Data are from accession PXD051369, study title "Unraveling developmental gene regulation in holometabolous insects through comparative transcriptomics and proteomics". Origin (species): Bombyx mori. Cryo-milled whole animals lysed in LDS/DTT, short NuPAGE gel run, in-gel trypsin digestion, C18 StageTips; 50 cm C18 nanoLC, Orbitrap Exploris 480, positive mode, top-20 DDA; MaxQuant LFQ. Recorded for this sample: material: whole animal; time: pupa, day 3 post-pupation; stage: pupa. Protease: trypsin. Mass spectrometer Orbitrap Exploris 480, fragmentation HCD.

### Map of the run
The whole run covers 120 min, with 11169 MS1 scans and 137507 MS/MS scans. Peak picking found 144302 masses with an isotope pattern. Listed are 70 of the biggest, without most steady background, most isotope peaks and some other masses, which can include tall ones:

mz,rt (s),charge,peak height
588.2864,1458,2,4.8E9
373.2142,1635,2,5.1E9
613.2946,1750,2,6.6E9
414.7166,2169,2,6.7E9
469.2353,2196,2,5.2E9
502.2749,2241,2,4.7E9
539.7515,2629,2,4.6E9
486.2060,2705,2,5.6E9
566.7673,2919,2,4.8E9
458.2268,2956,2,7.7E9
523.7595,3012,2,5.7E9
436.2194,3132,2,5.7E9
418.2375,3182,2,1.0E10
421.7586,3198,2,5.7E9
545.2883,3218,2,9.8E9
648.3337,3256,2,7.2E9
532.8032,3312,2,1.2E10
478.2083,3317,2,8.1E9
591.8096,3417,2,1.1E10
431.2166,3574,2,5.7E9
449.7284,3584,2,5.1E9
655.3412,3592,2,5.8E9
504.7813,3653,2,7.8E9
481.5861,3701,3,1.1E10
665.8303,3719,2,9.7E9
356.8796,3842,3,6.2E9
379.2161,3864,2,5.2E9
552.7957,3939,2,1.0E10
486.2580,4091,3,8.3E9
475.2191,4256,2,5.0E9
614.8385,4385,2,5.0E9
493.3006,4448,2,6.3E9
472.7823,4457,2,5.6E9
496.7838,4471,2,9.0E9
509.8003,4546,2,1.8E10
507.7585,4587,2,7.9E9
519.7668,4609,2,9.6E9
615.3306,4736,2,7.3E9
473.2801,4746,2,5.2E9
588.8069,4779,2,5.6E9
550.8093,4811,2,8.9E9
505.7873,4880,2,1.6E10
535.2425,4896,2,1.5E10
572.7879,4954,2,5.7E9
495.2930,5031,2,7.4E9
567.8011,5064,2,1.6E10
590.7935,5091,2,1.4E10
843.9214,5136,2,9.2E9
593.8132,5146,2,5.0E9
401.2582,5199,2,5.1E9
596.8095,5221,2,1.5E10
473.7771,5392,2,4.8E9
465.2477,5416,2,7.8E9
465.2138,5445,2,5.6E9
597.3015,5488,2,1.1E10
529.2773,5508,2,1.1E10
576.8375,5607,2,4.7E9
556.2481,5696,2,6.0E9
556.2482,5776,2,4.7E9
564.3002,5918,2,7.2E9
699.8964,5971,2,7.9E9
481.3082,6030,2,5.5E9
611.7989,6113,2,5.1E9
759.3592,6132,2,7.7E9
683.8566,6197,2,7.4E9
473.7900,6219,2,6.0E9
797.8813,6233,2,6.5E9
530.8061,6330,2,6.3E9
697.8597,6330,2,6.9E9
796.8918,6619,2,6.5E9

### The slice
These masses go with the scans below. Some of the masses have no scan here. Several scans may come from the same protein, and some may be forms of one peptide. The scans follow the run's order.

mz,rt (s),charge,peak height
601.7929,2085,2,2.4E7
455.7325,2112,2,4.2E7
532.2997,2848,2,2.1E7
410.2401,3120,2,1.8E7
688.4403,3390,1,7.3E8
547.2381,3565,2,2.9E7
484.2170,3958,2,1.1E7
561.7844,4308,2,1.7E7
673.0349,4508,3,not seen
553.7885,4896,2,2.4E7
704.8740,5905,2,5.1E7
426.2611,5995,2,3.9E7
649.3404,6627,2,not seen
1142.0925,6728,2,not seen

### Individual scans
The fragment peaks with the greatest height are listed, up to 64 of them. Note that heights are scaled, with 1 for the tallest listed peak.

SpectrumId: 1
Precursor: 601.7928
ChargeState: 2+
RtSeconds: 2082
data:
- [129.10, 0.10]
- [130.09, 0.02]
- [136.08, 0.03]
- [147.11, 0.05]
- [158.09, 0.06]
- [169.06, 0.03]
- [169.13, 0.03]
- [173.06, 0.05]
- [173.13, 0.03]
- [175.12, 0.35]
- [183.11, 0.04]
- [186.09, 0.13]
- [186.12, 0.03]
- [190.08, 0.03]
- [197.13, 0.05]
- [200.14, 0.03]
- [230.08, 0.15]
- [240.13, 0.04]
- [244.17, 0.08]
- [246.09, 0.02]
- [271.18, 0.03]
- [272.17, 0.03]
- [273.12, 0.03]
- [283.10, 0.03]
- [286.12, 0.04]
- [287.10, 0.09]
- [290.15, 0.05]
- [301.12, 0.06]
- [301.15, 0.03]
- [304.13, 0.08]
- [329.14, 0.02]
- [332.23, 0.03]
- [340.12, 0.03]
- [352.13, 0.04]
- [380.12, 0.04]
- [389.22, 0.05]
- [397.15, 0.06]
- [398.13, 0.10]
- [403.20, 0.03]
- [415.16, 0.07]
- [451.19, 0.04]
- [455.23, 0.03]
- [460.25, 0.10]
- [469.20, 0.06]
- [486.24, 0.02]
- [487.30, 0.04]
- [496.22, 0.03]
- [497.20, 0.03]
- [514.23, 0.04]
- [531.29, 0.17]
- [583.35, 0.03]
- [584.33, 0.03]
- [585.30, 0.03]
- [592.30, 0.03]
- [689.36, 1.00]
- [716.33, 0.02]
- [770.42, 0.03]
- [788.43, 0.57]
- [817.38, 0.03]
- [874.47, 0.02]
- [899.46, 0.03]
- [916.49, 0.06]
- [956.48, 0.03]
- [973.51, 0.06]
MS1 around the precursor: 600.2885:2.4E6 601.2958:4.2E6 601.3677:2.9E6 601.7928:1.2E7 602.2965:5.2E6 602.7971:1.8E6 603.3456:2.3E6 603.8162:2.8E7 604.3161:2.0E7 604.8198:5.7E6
Likeliest peptide: GGDGQVSAAAVDR
Confidence in the match: 99%
Also possible: none close
What each peak is: 175.12 is y1; 290.15 is y2; 389.22 is y3; 460.25 is y4; 531.29 is y5; 689.36 is y7; 788.43 is y8; 916.49 is y9; 973.51 is y10; 230.08 is b3; 287.10 is b4; 415.16 is b5; 514.23 is b6; 158.09 is y1-NH3; 273.12 is y2-NH3; 585.30 is y6-NH3; 770.42 is y8-H2O; 899.46 is y9-NH3; 956.48 is y10-NH3; 397.15 is b5-H2O; 398.13 is b5-NH3; 496.22 is b6-H2O; 497.20 is b6-NH3; 173.06 is int. GD; 186.09 is int. GQ; 301.12 is int. DGQ; 301.15 is int. SAAA

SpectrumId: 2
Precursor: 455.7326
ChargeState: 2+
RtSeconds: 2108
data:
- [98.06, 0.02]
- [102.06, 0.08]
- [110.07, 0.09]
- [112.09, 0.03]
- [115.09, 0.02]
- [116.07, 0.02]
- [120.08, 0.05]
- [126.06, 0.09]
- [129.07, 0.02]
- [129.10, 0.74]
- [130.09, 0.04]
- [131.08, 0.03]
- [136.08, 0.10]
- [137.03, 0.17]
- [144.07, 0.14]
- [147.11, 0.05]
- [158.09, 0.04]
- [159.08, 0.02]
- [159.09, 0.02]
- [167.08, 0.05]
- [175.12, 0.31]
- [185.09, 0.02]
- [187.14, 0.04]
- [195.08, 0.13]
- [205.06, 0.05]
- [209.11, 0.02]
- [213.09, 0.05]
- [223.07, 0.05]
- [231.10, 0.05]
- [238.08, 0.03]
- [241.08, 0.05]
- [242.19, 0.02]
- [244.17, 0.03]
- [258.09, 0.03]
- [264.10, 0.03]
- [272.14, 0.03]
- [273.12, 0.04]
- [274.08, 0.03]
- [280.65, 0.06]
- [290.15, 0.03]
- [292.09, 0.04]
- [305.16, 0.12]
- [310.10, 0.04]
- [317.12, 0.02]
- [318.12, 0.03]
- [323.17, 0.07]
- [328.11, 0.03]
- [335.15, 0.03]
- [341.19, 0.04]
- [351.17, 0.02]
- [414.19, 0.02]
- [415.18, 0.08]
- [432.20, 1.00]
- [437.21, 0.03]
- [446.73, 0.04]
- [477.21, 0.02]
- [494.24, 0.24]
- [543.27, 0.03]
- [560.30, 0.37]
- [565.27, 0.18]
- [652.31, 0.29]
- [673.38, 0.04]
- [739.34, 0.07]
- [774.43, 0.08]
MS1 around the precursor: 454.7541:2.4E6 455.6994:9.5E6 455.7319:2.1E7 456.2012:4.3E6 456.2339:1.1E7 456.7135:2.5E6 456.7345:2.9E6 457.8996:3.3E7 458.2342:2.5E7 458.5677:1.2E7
Likeliest peptide: not identified

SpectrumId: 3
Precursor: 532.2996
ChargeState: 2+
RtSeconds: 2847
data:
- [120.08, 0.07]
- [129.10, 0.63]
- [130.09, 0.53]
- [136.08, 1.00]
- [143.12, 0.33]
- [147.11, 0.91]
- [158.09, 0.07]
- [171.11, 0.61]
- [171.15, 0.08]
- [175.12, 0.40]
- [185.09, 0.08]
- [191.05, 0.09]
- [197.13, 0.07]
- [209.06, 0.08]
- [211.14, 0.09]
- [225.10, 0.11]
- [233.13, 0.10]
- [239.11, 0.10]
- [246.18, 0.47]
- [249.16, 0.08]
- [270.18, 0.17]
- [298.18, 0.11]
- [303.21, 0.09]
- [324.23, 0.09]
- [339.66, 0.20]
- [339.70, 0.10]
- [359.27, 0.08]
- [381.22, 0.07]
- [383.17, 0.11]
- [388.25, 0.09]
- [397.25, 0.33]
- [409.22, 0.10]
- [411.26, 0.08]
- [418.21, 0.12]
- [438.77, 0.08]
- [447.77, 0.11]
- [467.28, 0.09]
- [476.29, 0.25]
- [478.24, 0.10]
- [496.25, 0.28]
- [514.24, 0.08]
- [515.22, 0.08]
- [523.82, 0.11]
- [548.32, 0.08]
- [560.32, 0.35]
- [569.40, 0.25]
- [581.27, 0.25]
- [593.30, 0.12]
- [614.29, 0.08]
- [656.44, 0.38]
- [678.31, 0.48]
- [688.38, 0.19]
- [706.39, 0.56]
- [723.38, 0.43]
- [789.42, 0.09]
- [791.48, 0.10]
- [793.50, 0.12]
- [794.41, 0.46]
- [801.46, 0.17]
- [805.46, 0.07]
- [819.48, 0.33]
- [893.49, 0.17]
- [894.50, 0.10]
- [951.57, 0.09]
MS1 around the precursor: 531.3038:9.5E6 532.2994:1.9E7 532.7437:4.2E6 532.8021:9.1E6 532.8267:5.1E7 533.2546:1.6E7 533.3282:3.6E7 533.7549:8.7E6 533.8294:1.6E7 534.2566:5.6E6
Likeliest peptide: VAVAYGGTAVR
Confidence in the match: 99%
Also possible: none close
What each peak is: 175.12 is y1; 560.32 is y6; 723.38 is y7; 794.41 is y8; 893.49 is y9; 171.11 is b2; 270.18 is b3; 158.09 is y1-NH3; 143.12 is a2; 136.08 is imm. Y
Probable co-eluting peptide: IGTHSPLIVK/2 at m/z 532.83, with 147.11 is y1; 246.18 is y2; 359.27 is y3; 409.22 is b4; 496.25 is b5; 569.40 is y5; 593.30 is b6; 656.44 is y6; 706.39 is b7; 793.50 is y7; 819.48 is b8; 951.57 is y9

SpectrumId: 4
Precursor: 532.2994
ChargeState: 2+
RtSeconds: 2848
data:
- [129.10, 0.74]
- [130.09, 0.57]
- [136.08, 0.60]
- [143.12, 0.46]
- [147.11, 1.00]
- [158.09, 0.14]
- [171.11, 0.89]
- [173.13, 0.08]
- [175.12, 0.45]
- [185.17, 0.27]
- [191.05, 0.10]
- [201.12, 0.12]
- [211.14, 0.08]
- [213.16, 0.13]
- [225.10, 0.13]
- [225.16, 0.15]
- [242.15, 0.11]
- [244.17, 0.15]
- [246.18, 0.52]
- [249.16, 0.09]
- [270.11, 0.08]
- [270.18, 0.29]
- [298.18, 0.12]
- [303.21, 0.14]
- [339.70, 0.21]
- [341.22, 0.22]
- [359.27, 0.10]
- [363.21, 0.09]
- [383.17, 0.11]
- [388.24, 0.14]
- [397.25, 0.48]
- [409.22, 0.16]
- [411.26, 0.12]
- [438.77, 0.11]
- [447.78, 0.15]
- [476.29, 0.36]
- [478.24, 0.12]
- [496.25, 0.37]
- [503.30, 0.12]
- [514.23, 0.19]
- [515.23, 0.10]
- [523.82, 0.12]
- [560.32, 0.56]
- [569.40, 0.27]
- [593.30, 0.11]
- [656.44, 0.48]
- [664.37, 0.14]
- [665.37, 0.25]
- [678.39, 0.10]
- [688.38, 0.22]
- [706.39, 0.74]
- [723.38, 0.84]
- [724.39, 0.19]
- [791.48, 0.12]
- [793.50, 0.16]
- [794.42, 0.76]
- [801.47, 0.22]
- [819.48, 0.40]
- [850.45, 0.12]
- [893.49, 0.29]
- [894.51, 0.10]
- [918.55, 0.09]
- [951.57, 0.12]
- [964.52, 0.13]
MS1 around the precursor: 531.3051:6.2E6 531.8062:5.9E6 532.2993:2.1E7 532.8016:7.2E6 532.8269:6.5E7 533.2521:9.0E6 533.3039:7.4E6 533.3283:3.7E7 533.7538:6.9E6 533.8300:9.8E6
Same precursor as scan 3 and at about the same time. The peaks in common include scan 3's b2, b3, y1, y6, y7, y8 and y9.
Likeliest peptide: VAVAYGGTAVR
Confidence in the match: 99%
Also possible: none close
What each peak is: 175.12 is y1; 503.30 is y5; 560.32 is y6; 723.38 is y7; 794.42 is y8; 893.49 is y9; 964.52 is y10; 171.11 is b2; 270.18 is b3; 341.22 is b4; 158.09 is y1-NH3; 143.12 is a2; 242.15 is int. AVA; 136.08 is imm. Y
Probable co-eluting peptide: IGTHSPLIVK/2 at m/z 532.83, with 147.11 is y1; 246.18 is y2; 359.27 is y3; 409.22 is b4; 496.25 is b5; 569.40 is y5; 593.30 is b6; 656.44 is y6; 706.39 is b7; 793.50 is y7; 819.48 is b8; 918.55 is b9; 951.57 is y9

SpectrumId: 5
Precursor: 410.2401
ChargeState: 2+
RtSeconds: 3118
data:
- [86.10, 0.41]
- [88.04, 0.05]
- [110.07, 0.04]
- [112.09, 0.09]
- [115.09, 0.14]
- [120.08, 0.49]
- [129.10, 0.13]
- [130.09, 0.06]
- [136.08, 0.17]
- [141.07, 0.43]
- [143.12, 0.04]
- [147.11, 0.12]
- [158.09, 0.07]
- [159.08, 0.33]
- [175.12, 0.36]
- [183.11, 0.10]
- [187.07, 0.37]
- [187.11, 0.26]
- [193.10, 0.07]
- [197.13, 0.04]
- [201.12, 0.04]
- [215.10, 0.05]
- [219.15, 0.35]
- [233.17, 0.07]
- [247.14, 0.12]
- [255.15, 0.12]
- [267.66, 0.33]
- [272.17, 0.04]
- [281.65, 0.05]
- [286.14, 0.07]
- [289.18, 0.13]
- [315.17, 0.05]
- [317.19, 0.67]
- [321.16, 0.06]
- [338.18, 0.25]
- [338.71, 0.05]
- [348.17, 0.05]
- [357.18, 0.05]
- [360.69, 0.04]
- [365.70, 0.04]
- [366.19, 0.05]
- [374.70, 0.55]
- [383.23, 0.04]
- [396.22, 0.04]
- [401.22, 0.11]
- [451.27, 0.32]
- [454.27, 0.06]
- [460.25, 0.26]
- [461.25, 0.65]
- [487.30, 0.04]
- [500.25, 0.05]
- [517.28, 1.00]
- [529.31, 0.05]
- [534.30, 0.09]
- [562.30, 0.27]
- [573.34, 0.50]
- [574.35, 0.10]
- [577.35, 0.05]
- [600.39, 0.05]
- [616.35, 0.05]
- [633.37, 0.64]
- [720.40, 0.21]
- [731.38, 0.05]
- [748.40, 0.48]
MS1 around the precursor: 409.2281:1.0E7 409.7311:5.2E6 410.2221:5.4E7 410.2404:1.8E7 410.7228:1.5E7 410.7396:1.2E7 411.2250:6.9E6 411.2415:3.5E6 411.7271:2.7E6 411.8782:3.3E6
Likeliest peptide: VFISTPR
Confidence in the match: 80%
Also possible: none close
What each peak is: 175.12 is y1; 272.17 is y2; 460.25 is y4; 573.34 is y5; 247.14 is b2; 158.09 is y1-NH3; 255.15 is y2-NH3; 219.15 is a2; 286.14 is int. STP; 86.10 is imm. L/I; 112.09 is imm. R-NH3; 120.08 is imm. F

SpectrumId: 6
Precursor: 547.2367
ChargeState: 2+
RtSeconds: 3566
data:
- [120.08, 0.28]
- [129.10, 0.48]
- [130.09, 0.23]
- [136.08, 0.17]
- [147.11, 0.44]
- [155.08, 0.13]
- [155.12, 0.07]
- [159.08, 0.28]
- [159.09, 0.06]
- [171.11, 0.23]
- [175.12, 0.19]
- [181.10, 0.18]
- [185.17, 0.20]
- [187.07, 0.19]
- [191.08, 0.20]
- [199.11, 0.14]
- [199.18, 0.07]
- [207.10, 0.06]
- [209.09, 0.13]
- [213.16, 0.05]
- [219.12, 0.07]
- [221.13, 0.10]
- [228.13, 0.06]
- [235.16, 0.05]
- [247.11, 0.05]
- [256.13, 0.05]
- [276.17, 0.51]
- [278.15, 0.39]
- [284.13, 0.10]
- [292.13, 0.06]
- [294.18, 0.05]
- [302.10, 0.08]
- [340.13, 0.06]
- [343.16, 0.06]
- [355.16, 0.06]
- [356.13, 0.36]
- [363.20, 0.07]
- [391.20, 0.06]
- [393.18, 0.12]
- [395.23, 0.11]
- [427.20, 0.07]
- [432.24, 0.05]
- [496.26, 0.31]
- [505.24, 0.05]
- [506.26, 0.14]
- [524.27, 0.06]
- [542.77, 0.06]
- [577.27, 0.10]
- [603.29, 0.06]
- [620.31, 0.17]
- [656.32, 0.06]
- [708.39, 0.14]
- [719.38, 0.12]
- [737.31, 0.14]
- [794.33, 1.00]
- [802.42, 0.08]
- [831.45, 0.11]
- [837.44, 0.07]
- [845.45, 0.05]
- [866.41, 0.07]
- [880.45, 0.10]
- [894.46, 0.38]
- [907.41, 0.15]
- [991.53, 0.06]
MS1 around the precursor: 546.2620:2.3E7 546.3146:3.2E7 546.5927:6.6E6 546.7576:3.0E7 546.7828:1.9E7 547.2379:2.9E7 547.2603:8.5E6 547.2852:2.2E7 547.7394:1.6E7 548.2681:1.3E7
Likeliest peptide: DAIGC(cam)WDTR
Confidence in the match: 90%
Also possible: none close
What each peak is: 175.12 is y1; 276.17 is y2; 391.20 is y3; 577.27 is y4; 737.31 is y5; 794.33 is y6; 907.41 is y7; 187.07 is b2; 159.08 is a2; 159.09 is imm. W
Probable co-eluting peptide: TPGEALETFK/2 at m/z 546.78, with 147.11 is y1; 199.11 is b2; 256.13 is b3; 294.18 is y2; 395.23 is y3; 524.27 is y4; 708.39 is y6; 837.44 is y7; 894.46 is y8

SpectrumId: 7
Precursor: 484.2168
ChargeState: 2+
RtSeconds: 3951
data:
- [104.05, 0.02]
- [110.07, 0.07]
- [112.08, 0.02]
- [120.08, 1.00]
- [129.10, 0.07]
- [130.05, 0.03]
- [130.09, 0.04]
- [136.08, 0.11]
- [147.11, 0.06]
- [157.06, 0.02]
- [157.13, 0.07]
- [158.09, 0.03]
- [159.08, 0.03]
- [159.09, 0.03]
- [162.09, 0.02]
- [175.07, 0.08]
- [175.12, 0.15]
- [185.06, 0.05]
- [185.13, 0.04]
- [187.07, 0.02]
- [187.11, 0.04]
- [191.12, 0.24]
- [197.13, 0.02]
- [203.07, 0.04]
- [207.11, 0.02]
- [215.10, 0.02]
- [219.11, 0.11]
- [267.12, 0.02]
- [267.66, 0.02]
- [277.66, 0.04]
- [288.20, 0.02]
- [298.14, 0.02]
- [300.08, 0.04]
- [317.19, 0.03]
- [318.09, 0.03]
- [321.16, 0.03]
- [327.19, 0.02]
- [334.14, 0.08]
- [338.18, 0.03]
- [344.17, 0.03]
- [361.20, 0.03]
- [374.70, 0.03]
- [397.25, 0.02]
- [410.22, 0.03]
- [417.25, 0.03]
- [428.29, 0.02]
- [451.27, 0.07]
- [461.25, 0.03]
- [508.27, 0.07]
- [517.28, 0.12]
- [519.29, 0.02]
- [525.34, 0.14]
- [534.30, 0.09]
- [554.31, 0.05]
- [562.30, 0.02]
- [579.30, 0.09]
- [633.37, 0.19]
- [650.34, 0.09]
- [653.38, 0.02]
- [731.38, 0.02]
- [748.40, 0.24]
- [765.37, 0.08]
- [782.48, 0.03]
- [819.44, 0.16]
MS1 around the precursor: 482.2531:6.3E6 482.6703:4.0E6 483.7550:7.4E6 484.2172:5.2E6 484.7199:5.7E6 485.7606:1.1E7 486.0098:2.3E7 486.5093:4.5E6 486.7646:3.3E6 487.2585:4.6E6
Likeliest peptide: DSDAAFWR
Confidence in the match: 99%
Also possible: none close
What each peak is: 175.12 is y1; 361.20 is y2; 508.27 is y3; 579.30 is y4; 650.34 is y5; 765.37 is y6; 203.07 is b2; 318.09 is b3; 158.09 is y1-NH3; 344.17 is y2-NH3; 185.06 is b2-H2O; 300.08 is b3-H2O; 175.07 is a2; 159.08 is int. DA-CO; 187.07 is int. DA; 191.12 is int. AF-CO; 219.11 is int. AF; 120.08 is imm. F; 159.09 is imm. W

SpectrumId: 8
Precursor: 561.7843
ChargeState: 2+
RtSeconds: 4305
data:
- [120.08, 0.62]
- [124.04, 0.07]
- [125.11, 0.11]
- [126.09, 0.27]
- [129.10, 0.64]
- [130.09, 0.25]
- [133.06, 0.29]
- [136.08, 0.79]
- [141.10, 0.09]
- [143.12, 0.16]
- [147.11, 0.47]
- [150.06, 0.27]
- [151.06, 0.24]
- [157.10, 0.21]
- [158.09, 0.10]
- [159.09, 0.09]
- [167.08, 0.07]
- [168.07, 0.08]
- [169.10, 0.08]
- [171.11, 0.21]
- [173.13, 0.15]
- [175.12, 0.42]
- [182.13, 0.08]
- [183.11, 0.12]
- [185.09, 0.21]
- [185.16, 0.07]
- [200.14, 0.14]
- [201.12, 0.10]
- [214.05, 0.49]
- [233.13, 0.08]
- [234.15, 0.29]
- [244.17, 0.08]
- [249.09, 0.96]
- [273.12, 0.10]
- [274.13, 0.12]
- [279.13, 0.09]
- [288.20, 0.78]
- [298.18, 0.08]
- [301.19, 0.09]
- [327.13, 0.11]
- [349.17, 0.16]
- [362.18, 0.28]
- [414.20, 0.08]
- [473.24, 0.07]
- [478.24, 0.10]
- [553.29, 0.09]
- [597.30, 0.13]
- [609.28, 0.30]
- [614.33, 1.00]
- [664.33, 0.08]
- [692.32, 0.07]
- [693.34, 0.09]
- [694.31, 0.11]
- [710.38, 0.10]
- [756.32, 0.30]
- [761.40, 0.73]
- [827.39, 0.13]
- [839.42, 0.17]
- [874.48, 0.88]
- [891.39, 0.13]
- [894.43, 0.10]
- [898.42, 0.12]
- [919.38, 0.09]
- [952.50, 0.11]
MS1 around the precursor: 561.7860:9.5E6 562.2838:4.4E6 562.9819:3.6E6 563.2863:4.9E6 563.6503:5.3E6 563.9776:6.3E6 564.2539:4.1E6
Likeliest peptide: TM(ox)IFPNDLR
Confidence in the match: 99%
Also possible: none close
What each peak is: 175.12 is y1; 288.20 is y2; 614.33 is y5; 761.40 is y6; 874.48 is y7; 249.09 is b2; 362.18 is b3; 158.09 is y1-NH3; 597.30 is y5-NH3; 185.09 is b2-CH4SO; 298.18 is b3-CH4SO; 327.13 is int. PND; 120.08 is imm. F

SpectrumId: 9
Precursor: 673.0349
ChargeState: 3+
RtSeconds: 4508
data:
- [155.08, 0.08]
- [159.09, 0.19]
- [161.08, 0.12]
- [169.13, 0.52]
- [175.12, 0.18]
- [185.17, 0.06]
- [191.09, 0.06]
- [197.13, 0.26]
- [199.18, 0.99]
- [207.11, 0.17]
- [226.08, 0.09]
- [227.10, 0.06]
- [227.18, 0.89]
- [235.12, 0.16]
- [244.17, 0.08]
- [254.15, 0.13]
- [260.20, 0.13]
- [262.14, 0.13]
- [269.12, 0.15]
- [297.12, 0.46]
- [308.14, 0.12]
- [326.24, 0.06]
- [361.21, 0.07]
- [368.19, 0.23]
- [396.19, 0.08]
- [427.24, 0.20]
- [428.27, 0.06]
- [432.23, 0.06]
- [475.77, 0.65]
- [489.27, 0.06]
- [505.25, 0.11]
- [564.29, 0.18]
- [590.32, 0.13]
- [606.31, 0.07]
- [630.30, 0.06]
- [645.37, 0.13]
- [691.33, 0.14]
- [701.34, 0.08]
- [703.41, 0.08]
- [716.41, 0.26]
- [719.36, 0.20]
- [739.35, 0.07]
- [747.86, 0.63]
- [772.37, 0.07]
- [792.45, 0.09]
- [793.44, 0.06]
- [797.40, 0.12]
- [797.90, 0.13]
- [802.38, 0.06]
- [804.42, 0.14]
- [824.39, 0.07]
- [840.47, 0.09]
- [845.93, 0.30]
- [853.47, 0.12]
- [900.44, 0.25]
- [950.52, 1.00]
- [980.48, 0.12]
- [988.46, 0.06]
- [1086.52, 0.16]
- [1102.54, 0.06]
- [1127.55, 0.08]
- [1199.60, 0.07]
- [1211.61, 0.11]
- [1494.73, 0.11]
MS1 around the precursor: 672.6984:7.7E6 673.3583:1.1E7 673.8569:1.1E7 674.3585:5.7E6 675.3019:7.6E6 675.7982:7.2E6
Likeliest peptide: none found

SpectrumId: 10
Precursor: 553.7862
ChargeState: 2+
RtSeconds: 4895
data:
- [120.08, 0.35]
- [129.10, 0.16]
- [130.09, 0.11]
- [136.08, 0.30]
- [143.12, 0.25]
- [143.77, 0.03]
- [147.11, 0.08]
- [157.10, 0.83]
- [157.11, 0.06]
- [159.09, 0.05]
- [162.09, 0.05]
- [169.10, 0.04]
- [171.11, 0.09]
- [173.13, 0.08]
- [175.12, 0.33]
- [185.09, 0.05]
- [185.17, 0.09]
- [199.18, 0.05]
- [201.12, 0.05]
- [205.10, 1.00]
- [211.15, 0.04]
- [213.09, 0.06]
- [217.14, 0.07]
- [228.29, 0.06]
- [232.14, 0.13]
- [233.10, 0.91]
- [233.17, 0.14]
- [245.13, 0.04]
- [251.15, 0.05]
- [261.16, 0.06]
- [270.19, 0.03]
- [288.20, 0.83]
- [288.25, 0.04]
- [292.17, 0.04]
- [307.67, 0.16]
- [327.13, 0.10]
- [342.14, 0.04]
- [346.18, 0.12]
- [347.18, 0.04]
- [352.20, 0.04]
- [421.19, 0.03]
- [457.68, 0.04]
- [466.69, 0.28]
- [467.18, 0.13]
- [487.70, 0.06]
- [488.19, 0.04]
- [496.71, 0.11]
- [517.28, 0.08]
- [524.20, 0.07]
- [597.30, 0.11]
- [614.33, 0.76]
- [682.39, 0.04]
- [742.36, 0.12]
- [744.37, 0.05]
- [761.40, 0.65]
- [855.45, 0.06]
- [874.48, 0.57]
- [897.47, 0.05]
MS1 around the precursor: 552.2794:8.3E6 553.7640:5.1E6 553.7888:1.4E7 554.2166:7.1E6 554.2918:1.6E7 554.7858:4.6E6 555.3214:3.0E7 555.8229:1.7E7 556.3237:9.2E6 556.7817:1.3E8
Relative to scan 8, this peptide measures about 16.00 Da lighter. The peaks in common include that scan's y1, y2, y5, y6 and y7. Moved by the same mass: that scan's b2 to 233.10, b3 to 346.18.
Likeliest peptide: TMIFPNDLR
Confidence in the match: 99%
Also possible: none close
What each peak is: 175.12 is y1; 288.20 is y2; 517.28 is y4; 614.33 is y5; 307.67 is y5^2; 761.40 is y6; 874.48 is y7; 233.10 is b2; 346.18 is b3; 597.30 is y5-NH3; 744.37 is y6-NH3; 205.10 is a2; 217.14 is int. MI-CO; 233.17 is int. IF-CO; 245.13 is int. MI; 261.16 is int. IF; 327.13 is int. PND; 120.08 is imm. F

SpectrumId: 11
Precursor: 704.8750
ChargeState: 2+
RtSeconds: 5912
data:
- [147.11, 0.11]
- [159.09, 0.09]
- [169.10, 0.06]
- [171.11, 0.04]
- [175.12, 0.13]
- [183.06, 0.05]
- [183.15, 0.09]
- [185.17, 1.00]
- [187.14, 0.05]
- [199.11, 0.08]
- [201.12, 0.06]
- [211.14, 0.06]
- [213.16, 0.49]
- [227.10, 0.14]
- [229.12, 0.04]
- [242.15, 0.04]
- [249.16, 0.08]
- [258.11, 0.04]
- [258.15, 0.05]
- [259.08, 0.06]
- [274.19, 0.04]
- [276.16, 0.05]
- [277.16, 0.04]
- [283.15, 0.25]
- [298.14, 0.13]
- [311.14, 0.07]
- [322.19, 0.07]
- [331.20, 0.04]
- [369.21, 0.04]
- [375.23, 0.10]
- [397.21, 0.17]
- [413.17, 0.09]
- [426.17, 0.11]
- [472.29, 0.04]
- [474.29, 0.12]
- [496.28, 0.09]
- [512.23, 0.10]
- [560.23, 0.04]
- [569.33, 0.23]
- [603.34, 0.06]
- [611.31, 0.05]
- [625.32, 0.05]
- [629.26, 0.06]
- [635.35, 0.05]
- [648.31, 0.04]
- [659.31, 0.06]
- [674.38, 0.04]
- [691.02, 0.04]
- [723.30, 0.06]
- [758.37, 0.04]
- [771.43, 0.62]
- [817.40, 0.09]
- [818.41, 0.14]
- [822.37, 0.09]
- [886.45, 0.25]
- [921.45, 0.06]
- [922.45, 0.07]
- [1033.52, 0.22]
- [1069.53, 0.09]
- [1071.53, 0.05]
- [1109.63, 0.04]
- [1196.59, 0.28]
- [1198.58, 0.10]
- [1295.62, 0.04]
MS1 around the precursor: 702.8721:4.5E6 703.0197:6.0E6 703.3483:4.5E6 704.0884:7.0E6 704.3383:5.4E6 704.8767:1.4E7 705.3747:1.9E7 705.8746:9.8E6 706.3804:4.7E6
Likeliest peptide: VIYFDPAEVVEK
Confidence in the match: 99%
Also possible: none close
What each peak is: 147.11 is y1; 276.16 is y2; 375.23 is y3; 474.29 is y4; 603.34 is y5; 674.38 is y6; 771.43 is y7; 886.45 is y8; 1033.52 is y9; 1196.59 is y10; 213.16 is b2; 258.15 is y2-H2O; 185.17 is a2; 169.10 is int. PA; 201.12 is int. EV-CO; 229.12 is int. EV; 249.16 is int. IY-CO; 277.16 is int. IY; 283.15 is int. YF-CO; 298.14 is int. PAE; 311.14 is int. YF; 397.21 is int. PAEV; 413.17 is int. DPAE; 426.17 is int. YFD; 496.28 is int. PAEVV

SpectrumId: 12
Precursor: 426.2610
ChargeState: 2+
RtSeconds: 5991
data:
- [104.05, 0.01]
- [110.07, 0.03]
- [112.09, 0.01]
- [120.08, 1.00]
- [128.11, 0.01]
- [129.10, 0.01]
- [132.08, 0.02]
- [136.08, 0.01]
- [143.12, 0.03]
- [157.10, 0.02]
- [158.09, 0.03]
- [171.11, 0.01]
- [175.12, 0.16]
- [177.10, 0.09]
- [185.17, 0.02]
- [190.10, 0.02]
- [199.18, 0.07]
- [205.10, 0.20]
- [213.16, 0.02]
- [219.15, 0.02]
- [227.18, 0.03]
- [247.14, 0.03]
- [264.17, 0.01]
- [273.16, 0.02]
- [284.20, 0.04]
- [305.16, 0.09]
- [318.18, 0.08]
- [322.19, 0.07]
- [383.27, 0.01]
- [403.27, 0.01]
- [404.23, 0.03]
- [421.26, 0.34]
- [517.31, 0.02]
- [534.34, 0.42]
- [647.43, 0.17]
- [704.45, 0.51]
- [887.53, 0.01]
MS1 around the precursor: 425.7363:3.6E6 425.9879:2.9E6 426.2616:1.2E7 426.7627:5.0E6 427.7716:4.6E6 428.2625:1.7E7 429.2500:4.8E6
Likeliest peptide: FGLIVFR
Confidence in the match: 99%
Also possible: none close
What each peak is: 175.12 is y1; 322.19 is y2; 421.26 is y3; 534.34 is y4; 647.43 is y5; 704.45 is y6; 205.10 is b2; 318.18 is b3; 158.09 is y1-NH3; 305.16 is y2-NH3; 404.23 is y3-NH3; 517.31 is y4-NH3; 177.10 is a2; 143.12 is int. GL-CO; 171.11 is int. GL; 185.17 is int. IV-CO; 199.18 is int. LI-CO; 213.16 is int. IV; 219.15 is int. VF-CO; 227.18 is int. LI; 247.14 is int. VF; 284.20 is int. GLI; 383.27 is int. GLIV; 112.09 is imm. R-NH3; 120.08 is imm. F

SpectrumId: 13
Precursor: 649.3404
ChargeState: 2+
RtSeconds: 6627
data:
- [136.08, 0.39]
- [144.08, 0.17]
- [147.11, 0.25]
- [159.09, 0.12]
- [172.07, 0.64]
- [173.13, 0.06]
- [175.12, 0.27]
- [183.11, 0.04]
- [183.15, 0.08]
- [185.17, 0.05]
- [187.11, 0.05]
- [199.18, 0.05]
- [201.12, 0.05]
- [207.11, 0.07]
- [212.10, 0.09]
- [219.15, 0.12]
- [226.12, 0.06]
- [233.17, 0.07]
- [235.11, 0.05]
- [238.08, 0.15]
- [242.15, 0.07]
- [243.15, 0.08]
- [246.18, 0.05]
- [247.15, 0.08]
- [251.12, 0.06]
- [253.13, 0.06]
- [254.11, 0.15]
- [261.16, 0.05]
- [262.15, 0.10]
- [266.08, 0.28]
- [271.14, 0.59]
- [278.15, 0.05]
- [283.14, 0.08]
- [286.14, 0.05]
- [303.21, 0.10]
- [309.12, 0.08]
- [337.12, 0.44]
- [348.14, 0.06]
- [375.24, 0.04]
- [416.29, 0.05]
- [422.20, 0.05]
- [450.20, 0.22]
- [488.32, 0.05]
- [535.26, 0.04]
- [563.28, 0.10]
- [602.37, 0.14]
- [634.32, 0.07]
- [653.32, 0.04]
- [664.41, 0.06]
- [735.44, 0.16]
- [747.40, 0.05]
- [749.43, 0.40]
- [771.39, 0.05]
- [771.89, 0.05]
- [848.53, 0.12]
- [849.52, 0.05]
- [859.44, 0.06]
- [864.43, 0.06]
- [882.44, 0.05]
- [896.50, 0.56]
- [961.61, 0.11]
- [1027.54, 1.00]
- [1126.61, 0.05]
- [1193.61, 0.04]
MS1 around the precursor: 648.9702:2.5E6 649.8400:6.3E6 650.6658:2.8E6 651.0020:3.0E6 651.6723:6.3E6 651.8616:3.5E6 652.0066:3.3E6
Likeliest peptide: NGVMFFNLISR
Confidence in the match: 99%
Also possible: none close
What each peak is: 175.12 is y1; 262.15 is y2; 375.24 is y3; 488.32 is y4; 749.43 is y6; 896.50 is y7; 1027.54 is y8; 1126.61 is y9; 172.07 is b2; 271.14 is b3; 253.13 is b3-H2O; 254.11 is b3-NH3; 144.08 is a2; 243.15 is a3; 173.13 is int. IS-CO; 183.11 is int. IS-H2O; 201.12 is int. IS

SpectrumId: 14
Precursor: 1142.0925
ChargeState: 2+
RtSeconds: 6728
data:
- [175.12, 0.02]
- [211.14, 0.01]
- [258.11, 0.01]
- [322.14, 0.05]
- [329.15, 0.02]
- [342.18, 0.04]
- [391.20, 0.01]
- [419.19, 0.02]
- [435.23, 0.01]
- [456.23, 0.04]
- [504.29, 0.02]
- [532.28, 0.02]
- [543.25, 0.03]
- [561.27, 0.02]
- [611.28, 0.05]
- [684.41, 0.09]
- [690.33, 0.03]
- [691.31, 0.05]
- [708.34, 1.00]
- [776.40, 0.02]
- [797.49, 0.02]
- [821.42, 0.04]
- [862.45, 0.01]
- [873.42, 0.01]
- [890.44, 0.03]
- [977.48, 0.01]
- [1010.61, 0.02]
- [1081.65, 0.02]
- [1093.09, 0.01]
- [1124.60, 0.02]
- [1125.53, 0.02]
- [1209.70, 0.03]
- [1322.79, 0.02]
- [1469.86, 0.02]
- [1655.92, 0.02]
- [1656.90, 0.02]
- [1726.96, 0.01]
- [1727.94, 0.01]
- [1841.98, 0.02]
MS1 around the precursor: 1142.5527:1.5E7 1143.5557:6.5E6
Likeliest peptide: QEAIDAGEFIQANVIPLGIER
Confidence in the match: 90%
Also possible: none close
What each peak is: 175.12 is y1; 684.41 is y6; 797.49 is y7; 1010.61 is y9; 1081.65 is y10; 1209.70 is y11; 1322.79 is y12; 1469.86 is y13; 1655.92 is y15; 1726.96 is y16; 1841.98 is y17; 258.11 is b2; 329.15 is b3

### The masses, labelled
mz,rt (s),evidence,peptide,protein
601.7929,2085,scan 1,GGDGQVSAAAVDR,Yellow-h3 (A0A8R2QYY3)
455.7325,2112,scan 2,unknown,-
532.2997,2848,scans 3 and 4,VAVAYGGTAVR,BmVLG
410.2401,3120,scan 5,VFISTPR (uncertain),"Yellow-h3 (A0A8R2QYY3), if the peptide is right"
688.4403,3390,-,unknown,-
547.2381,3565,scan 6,DAIGC(cam)WDTR,Yellow-h3 (A0A8R2QYY3)
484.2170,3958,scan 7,DSDAAFWR,Yellow-h3 (A0A8R2QYY3)
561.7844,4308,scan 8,TM(ox)IFPNDLR,Yellow-h3 (A0A8R2QYY3)
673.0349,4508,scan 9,unknown,-
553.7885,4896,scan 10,TMIFPNDLR,Yellow-h3 (A0A8R2QYY3)
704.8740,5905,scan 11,VIYFDPAEVVEK,Yellow-h3 (A0A8R2QYY3)
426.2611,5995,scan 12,FGLIVFR,Yellow-h3 (A0A8R2QYY3)
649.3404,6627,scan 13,NGVMFFNLISR,Yellow-h3 (A0A8R2QYY3)
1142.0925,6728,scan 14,QEAIDAGEFIQANVIPLGIER,Yellow-h3 (A0A8R2QYY3)

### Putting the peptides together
- Scans 1, 6, 7, 8, 10, 11, 12, 13 and 14: 8 peptides of Yellow-h3 (101737681, A0A8R2QYY3). These scans cover residues 46-66, 205-219, 301-333, 350-358 and 391-402 of its 409 residues. Scan 5 may belong here too.